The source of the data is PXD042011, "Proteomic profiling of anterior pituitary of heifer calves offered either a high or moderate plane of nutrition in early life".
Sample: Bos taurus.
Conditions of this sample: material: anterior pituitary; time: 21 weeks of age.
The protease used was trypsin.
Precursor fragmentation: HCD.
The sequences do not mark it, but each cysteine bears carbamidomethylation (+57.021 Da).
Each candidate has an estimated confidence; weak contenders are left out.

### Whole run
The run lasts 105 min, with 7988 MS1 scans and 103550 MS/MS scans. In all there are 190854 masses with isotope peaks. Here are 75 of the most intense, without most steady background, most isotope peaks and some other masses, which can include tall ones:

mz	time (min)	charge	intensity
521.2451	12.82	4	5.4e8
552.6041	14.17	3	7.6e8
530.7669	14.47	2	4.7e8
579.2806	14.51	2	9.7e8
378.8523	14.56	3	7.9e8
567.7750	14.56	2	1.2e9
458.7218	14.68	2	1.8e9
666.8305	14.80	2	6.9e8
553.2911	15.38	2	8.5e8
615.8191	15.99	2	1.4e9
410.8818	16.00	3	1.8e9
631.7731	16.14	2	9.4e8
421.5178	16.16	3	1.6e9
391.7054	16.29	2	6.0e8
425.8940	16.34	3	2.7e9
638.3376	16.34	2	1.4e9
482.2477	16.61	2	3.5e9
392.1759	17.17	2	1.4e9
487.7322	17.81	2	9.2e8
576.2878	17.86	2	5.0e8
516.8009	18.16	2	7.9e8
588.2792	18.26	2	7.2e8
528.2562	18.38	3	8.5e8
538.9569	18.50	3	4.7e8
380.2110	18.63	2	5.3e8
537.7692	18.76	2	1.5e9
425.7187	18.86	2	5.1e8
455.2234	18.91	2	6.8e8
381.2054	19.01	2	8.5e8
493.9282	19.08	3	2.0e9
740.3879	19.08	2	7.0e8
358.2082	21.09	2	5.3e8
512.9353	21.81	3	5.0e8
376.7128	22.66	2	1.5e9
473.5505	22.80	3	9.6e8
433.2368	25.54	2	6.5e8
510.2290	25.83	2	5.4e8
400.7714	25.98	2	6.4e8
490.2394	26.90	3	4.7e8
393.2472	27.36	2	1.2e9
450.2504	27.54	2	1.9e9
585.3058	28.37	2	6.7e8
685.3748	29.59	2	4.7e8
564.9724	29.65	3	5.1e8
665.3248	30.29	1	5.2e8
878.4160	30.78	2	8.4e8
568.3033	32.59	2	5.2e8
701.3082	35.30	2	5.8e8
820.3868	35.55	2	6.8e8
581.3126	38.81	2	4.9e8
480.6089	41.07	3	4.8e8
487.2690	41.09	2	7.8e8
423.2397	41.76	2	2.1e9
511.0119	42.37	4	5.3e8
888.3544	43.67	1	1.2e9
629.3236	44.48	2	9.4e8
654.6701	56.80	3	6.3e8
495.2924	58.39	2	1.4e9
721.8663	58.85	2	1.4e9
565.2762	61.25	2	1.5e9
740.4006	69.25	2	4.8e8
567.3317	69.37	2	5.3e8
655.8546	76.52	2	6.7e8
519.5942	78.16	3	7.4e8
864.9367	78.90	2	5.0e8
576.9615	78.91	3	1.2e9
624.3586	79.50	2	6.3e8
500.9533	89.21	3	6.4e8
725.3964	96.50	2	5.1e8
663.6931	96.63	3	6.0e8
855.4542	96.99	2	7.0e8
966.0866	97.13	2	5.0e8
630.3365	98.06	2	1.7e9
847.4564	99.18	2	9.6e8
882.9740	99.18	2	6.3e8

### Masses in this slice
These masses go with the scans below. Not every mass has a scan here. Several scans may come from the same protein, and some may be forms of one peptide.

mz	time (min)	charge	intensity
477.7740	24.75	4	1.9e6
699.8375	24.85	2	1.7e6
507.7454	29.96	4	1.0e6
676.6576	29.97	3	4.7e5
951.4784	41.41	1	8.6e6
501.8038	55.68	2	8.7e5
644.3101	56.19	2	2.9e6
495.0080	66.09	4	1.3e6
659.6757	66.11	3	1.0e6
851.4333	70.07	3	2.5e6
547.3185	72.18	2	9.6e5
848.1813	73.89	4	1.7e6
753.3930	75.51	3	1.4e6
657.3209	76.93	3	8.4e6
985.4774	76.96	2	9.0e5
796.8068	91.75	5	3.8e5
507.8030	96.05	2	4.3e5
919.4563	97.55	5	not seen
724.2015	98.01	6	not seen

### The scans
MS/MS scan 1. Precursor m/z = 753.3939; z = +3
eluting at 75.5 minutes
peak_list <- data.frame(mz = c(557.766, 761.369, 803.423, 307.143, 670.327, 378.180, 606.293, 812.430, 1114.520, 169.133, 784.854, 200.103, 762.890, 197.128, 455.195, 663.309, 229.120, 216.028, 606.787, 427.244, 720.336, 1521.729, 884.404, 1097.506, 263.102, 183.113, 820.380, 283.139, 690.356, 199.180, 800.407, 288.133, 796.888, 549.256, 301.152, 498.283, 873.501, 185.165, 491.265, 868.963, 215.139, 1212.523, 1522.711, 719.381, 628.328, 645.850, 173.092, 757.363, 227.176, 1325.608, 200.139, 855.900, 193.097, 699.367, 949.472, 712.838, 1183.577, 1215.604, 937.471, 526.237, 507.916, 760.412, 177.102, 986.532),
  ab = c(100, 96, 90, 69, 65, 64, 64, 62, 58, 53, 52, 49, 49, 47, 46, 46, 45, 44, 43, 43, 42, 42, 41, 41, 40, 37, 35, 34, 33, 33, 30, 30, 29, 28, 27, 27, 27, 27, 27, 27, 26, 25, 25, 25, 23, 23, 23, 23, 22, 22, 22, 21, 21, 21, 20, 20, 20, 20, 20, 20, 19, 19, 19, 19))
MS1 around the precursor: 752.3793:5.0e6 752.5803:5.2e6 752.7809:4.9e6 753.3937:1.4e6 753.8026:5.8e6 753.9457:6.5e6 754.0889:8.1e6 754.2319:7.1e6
Suggested sequence: LIDRLNEHGIEFSVISSTEV 0.90
Peaks accounted for: {"227.176": "b(2)", "645.850": "b(11)^2+", "719.381": "b(12)^2+", "762.890": "b(13)^2+", "812.430": "b(14)^2+", "868.963": "b(15)^2+", "229.120": "y(2)-H2O", "803.423": "y(8)-H2O", "199.180": "a(2)"}

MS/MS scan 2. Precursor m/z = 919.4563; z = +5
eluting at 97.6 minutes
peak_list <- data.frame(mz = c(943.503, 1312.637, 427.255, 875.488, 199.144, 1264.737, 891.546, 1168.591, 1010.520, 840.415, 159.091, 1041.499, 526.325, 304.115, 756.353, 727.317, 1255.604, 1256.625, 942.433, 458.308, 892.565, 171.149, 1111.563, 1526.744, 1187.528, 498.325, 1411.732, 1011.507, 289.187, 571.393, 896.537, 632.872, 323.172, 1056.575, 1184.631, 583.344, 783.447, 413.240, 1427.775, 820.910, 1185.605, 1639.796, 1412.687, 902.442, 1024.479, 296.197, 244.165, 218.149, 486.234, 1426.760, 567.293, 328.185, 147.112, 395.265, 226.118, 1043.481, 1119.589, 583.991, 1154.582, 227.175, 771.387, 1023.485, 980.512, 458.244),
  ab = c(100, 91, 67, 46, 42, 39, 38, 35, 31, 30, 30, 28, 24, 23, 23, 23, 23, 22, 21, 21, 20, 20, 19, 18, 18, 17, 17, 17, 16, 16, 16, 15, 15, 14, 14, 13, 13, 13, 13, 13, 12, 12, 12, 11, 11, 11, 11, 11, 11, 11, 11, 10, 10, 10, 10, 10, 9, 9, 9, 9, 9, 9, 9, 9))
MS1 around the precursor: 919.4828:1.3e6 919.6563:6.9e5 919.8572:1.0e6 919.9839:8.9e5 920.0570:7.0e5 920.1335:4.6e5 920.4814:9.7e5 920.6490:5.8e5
Suggested sequence: QDGVLQDWVIDDCIGNWWRPNFEPPQYPYIPAHITKPK 0.60
Peaks accounted for: {"147.112": "y(1)", "244.165": "y(2)", "891.546": "y(8)", "1264.737": "y(11)", "632.872": "y(11)^2+", "875.488": "y(15)^2+", "583.991": "y(15)^3+", "756.353": "b(7)", "942.433": "b(8)", "1041.499": "b(9)", "1154.582": "b(10)", "1023.485": "b(9)-H2O", "1024.479": "b(9)-NH3", "323.172": "PPQ internal", "328.185": "VID internal", "486.234": "PPQY internal", "159.091": "imm W"}
Probably mixed in: VVLDVGSGTGILCMFAAK (2+), giving b(2) 199.144, y(2) 218.149, y(3) 289.187, b(4) 427.255, b(5) 526.325, y(5) 567.293, b(6) 583.344, y(7) 840.415, y(9) 1010.520, y(10) 1111.563, y(11) 1168.591, y(13) 1312.637

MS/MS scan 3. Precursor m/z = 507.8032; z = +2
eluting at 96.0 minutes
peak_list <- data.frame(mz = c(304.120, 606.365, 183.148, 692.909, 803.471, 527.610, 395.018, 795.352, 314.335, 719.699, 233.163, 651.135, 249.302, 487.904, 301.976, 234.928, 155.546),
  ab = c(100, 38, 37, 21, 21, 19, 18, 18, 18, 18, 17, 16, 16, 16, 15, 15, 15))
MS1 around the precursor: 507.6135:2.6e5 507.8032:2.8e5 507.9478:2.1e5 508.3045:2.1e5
Suggested sequence: [Gln->pyro-Glu]-QLALFLAQK 0.60
Peaks accounted for: {"606.365": "y(5)"}

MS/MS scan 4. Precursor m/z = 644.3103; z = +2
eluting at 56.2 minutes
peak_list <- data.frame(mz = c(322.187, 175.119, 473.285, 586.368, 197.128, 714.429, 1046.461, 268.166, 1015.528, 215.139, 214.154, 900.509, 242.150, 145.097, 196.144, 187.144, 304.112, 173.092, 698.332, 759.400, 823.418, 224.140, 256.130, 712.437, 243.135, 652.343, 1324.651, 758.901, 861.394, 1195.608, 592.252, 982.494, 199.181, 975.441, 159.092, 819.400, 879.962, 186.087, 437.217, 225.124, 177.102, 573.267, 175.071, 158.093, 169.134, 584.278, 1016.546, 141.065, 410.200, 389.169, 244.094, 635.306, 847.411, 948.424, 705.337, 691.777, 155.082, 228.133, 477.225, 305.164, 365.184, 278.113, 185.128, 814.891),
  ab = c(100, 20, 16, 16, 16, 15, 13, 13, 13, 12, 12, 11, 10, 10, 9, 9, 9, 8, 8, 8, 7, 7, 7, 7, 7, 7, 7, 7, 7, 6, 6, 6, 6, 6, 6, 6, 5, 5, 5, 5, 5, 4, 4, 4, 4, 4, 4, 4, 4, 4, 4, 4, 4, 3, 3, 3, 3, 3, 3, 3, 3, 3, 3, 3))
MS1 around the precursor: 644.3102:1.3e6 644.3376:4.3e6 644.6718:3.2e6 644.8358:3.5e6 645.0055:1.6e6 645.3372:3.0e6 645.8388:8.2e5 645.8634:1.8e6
Suggested sequence: QLANYNFDFR 0.99
Peaks accounted for: {"175.119": "y(1)", "322.187": "y(2)", "437.217": "y(3)", "584.278": "y(4)", "698.332": "y(5)", "861.394": "y(6)", "975.441": "y(7)", "1046.461": "y(8)", "242.150": "b(2)", "158.093": "y(1)-NH3", "305.164": "y(2)-NH3", "224.140": "b(2)-H2O", "225.124": "b(2)-NH3", "410.200": "b(4)-NH3", "573.267": "b(5)-NH3", "948.424": "b(8)-H2O", "214.154": "a(2)", "635.306": "precursor-H2O^2+", "185.128": "LA internal", "186.087": "AN internal", "278.113": "NY internal"}

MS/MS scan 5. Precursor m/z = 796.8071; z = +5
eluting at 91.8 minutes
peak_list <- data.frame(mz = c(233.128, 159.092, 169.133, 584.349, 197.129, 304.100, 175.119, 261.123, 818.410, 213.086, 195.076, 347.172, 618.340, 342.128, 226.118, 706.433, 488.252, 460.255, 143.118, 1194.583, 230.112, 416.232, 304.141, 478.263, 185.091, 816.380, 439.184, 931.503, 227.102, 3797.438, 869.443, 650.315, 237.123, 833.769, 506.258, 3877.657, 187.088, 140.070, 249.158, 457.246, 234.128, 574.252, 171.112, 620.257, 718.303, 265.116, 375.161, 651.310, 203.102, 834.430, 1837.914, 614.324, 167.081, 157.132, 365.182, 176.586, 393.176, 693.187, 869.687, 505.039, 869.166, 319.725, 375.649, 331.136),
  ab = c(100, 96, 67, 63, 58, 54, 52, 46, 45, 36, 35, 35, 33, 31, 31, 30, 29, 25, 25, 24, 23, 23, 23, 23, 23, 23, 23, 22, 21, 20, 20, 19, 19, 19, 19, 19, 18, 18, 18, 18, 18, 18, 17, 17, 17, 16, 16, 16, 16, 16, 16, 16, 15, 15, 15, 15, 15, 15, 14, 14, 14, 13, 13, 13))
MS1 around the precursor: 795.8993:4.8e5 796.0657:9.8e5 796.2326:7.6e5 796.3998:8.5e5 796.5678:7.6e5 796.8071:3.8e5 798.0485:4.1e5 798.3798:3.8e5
Suggested sequence: AGTYLPQSYLIHEHMVITDRIENIDHLGFYIYR selected as M+2 0.60
Peaks accounted for: {"175.119": "y(1)", "614.324": "y(4)", "931.503": "y(7)", "230.112": "b(3)", "393.176": "b(4)", "506.258": "b(5)", "818.410": "b(8)", "375.161": "b(4)-H2O", "488.252": "b(5)-H2O", "365.182": "a(4)", "478.263": "a(5)"}

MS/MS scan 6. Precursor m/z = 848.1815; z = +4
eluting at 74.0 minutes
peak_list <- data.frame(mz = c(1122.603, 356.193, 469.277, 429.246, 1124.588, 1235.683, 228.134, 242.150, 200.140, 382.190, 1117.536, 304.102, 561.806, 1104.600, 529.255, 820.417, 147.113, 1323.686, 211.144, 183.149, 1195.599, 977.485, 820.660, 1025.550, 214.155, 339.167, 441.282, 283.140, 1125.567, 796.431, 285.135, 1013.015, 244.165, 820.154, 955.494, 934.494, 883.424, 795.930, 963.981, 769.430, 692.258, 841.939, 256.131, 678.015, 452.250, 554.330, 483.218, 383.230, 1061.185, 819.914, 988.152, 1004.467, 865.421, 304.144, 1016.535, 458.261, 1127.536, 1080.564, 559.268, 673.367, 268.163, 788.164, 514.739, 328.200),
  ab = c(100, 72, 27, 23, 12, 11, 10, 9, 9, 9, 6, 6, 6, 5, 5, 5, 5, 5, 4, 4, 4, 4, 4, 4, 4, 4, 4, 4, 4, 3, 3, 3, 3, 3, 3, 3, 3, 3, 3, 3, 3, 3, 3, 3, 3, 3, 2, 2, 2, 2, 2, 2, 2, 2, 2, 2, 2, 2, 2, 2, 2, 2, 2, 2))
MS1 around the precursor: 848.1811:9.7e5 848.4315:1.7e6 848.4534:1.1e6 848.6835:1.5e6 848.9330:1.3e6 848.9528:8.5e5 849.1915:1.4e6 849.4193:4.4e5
Suggested sequence: LPGPTVCASYALEYGKGELEIQRDALEPGQK 0.90
Peaks accounted for: {"147.113": "y(1)", "429.246": "y(4)", "841.939": "y(15)^2+", "934.494": "y(17)^2+", "819.914": "y(30)^4+", "211.144": "b(2)", "268.163": "b(3)", "1117.536": "b(11)", "865.421": "b(9)-H2O", "183.149": "a(2)"}

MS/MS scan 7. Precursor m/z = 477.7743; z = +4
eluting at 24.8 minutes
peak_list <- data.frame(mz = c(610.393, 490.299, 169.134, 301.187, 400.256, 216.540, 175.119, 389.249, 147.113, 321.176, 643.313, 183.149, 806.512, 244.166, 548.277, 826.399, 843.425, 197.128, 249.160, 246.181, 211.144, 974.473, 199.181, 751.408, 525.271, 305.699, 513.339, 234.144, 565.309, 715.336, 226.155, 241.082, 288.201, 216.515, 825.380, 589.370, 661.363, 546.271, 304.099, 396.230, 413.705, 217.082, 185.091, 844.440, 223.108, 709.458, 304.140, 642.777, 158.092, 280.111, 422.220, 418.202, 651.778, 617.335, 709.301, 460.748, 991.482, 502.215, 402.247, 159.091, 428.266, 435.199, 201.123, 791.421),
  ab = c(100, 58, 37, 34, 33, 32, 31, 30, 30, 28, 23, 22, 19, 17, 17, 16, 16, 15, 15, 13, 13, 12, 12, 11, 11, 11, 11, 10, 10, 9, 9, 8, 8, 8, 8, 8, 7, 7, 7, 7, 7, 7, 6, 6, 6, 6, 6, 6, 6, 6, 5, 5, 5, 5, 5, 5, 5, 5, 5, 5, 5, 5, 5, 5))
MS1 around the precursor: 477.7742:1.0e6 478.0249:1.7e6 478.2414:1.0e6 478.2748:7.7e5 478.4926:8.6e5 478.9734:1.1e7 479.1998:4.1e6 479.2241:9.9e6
Suggested sequence: KLRNESDMKPVPIVGPK 0.99
Peaks accounted for: {"147.113": "y(1)", "244.166": "y(2)", "301.187": "y(3)", "400.256": "y(4)", "513.339": "y(5)", "610.393": "y(6)", "305.699": "y(6)^2+", "709.458": "y(7)", "806.512": "y(8)", "843.425": "b(7)", "422.220": "b(7)^2+", "974.473": "b(8)", "226.155": "y(2)-H2O", "826.399": "b(7)-NH3", "413.705": "b(7)-NH3^2+"}

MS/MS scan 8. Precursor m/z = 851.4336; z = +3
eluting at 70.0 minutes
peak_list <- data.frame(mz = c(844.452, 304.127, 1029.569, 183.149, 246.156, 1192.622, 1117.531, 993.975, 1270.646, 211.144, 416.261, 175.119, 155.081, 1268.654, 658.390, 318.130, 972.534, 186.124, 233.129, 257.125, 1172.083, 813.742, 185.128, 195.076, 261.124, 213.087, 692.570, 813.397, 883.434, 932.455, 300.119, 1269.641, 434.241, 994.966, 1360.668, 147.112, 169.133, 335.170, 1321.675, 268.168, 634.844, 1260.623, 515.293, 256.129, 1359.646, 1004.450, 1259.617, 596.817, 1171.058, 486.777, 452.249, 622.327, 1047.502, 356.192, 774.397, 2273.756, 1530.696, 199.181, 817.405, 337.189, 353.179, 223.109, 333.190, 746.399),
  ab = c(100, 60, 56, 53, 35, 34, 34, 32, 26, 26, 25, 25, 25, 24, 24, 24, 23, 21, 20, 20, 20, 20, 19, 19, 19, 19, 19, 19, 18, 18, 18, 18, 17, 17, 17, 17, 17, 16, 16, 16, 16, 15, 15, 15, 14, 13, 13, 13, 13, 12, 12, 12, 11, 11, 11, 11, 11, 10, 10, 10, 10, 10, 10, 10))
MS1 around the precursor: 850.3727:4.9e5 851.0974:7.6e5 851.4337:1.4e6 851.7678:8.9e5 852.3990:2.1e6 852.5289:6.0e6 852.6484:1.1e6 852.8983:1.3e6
Suggested sequence: LPGPTVCASYALEYGKGELEIQR selected as M+1 0.99
Peaks accounted for: {"175.119": "y(1)", "416.261": "y(3)", "658.390": "y(5)", "844.452": "y(7)", "972.534": "y(8)", "486.777": "y(8)^2+", "1029.569": "y(9)", "515.293": "y(9)^2+", "1192.622": "y(10)", "596.817": "y(10)^2+", "1321.675": "y(11)", "993.975": "y(17)^2+", "1171.058": "y(21)^2+", "211.144": "b(2)", "268.168": "b(3)", "883.434": "b(9)", "1117.531": "b(11)", "1359.646": "b(13)", "183.149": "a(2)", "155.081": "PG internal", "185.128": "AL internal", "186.124": "GK internal", "256.129": "GPT internal", "353.179": "PGPT internal", "452.249": "PGPTV internal"}

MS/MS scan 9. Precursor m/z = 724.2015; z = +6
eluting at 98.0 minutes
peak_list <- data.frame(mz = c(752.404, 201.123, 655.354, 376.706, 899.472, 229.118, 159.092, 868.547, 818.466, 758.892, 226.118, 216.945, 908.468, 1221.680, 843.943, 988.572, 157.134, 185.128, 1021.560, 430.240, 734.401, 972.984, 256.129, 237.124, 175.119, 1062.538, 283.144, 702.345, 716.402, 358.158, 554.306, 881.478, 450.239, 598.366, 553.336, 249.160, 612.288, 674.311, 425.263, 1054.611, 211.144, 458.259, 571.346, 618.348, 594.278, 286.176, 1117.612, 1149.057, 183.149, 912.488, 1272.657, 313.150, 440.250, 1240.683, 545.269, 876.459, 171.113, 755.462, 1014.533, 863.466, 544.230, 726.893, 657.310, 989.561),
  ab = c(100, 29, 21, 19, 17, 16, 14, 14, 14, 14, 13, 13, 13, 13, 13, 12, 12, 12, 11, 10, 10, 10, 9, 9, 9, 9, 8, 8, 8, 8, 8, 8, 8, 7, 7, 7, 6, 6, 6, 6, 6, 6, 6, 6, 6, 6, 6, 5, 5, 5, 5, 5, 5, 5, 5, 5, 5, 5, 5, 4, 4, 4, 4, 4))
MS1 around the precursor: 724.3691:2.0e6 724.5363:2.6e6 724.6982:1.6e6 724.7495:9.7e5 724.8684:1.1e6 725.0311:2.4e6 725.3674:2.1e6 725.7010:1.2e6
Suggested sequence: LATTALYFTYSALEEEIDRNKDHPAFAPLYFPTELHR 0.90
Peaks accounted for: {"175.119": "y(1)", "425.263": "y(3)", "554.306": "y(4)", "655.354": "y(5)", "752.404": "y(6)", "376.706": "y(6)^2+", "899.472": "y(7)", "450.239": "y(7)^2+", "1062.538": "y(8)", "1272.657": "y(10)", "185.128": "b(2)", "286.176": "b(3)", "458.259": "b(5)", "571.346": "b(6)", "734.401": "b(7)", "881.478": "b(8)", "440.250": "b(5)-H2O", "553.336": "b(6)-H2O", "716.402": "b(7)-H2O", "863.466": "b(8)-H2O", "157.134": "a(2)", "183.149": "PL-CO internal", "211.144": "PL internal"}
Probably mixed in: DLEEGILALM[Oxidation]RELEDGTPR (3+), giving b(2) 229.118, b(3) 358.158, y(4) 430.240, y(5) 545.269, b(6) 657.310, y(6) 674.311

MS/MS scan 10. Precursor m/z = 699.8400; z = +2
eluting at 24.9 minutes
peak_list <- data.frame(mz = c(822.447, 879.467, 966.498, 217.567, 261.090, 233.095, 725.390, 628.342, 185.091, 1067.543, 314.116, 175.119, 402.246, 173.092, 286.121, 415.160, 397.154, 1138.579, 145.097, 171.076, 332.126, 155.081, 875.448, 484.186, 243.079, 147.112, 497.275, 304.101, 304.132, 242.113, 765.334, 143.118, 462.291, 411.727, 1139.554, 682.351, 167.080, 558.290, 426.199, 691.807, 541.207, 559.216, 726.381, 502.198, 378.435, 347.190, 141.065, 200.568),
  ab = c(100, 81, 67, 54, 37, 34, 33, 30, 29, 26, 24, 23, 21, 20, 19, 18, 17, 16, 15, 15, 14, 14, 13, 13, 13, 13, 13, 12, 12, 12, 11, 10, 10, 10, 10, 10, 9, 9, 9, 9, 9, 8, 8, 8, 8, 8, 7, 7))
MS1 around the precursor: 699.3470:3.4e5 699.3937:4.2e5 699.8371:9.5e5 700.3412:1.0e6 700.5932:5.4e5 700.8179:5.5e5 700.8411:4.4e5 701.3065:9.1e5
Suggested sequence: EMATSGPPPEGGLR 0.99
Peaks accounted for: {"175.119": "y(1)", "402.246": "y(4)", "628.342": "y(6)", "725.390": "y(7)", "822.447": "y(8)", "411.727": "y(8)^2+", "879.467": "y(9)", "966.498": "y(10)", "1067.543": "y(11)", "1138.579": "y(12)", "261.090": "b(2)", "332.126": "b(3)", "243.079": "b(2)-H2O", "314.116": "b(3)-H2O", "415.160": "b(4)-H2O", "502.198": "b(5)-H2O", "559.216": "b(6)-H2O", "233.095": "a(2)", "304.132": "a(3)", "145.097": "AT-CO internal", "155.081": "GP internal", "173.092": "AT internal", "242.113": "SGP internal"}

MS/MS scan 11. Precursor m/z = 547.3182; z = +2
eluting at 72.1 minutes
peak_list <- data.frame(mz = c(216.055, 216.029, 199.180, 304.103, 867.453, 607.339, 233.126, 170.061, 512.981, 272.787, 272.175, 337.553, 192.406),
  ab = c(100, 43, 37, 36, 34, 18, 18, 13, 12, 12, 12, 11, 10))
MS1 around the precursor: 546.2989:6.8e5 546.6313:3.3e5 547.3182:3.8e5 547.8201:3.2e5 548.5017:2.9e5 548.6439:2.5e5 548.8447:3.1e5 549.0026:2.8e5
Suggested sequence: IIPYFEALK 0.70
Peaks accounted for: {"607.339": "y(5)", "867.453": "y(7)", "199.180": "a(2)"}

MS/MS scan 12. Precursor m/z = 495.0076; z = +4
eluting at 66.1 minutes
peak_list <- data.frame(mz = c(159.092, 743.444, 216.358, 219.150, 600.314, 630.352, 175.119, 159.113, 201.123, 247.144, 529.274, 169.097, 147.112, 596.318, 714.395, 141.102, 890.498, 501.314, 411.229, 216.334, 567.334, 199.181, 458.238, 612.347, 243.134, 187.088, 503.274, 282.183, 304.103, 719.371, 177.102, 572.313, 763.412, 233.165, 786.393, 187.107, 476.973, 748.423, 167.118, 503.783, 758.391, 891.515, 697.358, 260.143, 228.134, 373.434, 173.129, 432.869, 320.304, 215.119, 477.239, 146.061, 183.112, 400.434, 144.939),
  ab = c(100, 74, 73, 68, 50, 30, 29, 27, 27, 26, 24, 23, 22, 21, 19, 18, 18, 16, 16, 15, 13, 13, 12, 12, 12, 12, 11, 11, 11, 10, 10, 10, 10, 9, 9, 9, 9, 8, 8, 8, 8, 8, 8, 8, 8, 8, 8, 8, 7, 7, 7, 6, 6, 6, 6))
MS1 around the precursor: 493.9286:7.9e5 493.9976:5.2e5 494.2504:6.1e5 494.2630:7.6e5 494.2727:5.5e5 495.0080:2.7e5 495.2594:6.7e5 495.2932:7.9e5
Suggested sequence: SRVDAAWWAETLRPYR 0.90
Peaks accounted for: {"175.119": "y(1)", "503.274": "y(8)^2+", "596.318": "y(9)^2+", "458.238": "b(4)", "529.274": "b(5)", "600.314": "b(6)", "786.393": "b(7)", "572.313": "a(6)", "758.391": "a(7)", "159.092": "imm W"}

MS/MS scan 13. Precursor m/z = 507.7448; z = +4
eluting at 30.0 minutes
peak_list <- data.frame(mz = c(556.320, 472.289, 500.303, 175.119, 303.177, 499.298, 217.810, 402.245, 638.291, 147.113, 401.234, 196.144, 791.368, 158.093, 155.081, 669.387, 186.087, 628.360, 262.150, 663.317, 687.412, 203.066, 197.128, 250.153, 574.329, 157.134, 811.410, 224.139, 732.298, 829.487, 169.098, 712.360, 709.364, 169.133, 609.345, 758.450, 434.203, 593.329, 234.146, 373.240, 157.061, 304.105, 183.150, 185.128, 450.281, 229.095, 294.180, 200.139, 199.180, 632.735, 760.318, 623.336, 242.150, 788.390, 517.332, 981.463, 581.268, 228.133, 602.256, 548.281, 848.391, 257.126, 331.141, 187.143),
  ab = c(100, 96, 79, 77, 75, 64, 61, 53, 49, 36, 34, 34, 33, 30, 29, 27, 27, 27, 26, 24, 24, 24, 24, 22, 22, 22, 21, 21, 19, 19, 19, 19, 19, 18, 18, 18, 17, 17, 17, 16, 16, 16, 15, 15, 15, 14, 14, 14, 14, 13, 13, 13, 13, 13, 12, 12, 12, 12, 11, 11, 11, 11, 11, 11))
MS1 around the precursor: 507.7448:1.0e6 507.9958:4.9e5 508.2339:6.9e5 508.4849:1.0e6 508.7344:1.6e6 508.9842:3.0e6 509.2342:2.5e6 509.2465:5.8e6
Suggested sequence: RMLVQCMQDQEHPSIR 0.99
Peaks accounted for: {"175.119": "y(1)", "472.289": "y(4)", "609.345": "y(5)", "981.463": "y(8)", "401.234": "b(3)", "500.303": "b(4)", "628.360": "b(5)", "788.390": "b(6)", "158.093": "y(1)-NH3", "228.133": "y(4)-NH3^2+", "373.240": "a(3)"}

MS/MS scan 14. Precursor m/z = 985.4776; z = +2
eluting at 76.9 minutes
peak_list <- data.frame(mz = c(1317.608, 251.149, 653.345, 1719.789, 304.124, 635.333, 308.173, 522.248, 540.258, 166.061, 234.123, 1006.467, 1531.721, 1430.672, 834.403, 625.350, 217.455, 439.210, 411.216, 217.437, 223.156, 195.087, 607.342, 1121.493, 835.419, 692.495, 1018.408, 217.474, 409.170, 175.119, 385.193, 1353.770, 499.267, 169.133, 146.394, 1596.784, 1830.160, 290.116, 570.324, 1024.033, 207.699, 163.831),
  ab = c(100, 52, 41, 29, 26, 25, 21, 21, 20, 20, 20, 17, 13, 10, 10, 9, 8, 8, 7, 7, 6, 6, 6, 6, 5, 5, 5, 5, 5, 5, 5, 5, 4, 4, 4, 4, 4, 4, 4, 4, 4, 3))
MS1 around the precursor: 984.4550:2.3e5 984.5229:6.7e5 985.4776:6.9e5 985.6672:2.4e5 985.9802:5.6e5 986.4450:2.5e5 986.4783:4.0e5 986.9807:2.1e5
Suggested sequence: IHGMTIPVDGDYFTFTR 0.99
Peaks accounted for: {"175.119": "y(1)", "834.403": "y(6)", "1006.467": "y(8)", "1121.493": "y(9)", "1317.608": "y(11)", "1430.672": "y(12)", "1531.721": "y(13)", "1719.789": "y(15)", "251.149": "b(2)", "308.173": "b(3)", "439.210": "b(4)", "540.258": "b(5)", "653.345": "b(6)", "522.248": "b(5)-H2O", "635.333": "b(6)-H2O", "223.156": "a(2)", "411.216": "a(4)", "625.350": "a(6)", "195.087": "HG internal", "290.116": "GMT internal"}

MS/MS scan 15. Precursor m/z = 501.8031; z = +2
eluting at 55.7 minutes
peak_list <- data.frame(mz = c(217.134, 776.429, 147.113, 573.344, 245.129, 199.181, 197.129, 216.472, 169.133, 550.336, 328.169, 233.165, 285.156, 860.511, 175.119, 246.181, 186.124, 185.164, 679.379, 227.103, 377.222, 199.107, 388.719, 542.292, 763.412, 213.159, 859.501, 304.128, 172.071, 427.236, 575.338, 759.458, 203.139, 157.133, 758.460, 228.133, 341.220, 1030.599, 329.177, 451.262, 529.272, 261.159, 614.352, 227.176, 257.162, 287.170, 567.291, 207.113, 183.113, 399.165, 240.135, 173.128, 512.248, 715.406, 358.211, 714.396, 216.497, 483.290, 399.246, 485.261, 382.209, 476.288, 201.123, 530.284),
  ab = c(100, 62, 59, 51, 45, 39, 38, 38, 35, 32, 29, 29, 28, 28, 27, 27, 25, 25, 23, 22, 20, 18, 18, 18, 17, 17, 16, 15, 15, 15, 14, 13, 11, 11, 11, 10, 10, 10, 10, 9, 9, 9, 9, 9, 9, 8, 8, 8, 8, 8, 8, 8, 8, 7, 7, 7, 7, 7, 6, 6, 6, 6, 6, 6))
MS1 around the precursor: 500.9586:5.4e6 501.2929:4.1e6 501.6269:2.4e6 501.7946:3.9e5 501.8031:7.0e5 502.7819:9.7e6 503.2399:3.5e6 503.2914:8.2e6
Suggested sequence: ILPEVLYR 0.98
Peaks accounted for: {"175.119": "y(1)", "451.262": "y(3)", "550.336": "y(4)", "679.379": "y(5)", "776.429": "y(6)", "388.719": "y(6)^2+", "227.176": "b(2)", "199.181": "a(2)"}

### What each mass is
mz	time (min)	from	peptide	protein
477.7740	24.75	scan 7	KLRNESDMKPVPIVGPK	SCCPDH
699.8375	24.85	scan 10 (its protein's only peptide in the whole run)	EMATSGPPPEGGLR	SVIP (rests on one peptide)
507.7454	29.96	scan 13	RMLVQCMQDQEHPSIR	IPO5
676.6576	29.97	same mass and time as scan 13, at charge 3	RMLVQCMQDQEHPSIR	IPO5
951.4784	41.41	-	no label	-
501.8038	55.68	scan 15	ILPEVLYR	LRRC40
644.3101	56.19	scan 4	QLANYNFDFR	ABHD16A
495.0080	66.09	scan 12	SRVDAAWWAETLRPYR	XPC
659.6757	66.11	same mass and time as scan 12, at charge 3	SRVDAAWWAETLRPYR	XPC
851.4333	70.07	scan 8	LPGPTVCASYALEYGKGELEIQR selected as M+1	APRT
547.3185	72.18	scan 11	IIPYFEALK (uncertain)	ARHGAP35, if the peptide is right
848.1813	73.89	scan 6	LPGPTVCASYALEYGKGELEIQRDALEPGQK	APRT
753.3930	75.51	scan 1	LIDRLNEHGIEFSVISSTEV	SCCPDH
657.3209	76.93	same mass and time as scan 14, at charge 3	IHGMTIPVDGDYFTFTR	ALDH1A2
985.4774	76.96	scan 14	IHGMTIPVDGDYFTFTR	ALDH1A2
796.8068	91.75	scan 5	AGTYLPQSYLIHEHMVITDRIENIDHLGFYIYR selected as M+2 (uncertain)	ITM2B, if the peptide is right
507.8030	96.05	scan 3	[Gln->pyro-Glu]-QLALFLAQK (uncertain)	ABHD16A, if the peptide is right
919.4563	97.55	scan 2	QDGVLQDWVIDDCIGNWWRPNFEPPQYPYIPAHITKPK (uncertain)	NUDT21, if the peptide is right
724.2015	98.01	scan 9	LATTALYFTYSALEEEIDRNKDHPAFAPLYFPTELHR	HMOX2

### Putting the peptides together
- Scans 1 and 7: 2 peptides of Saccharopine dehydrogenase-like oxidoreductase (SCCPDH, Q3T067). These scans cover residues 212-228 and 410-429 of its 429 residues.
- Scans 6 and 8: 2 peptides of Adenine phosphoribosyltransferase (APRT, Q56JW4). These scans cover residues 92-122 of its 180 residues.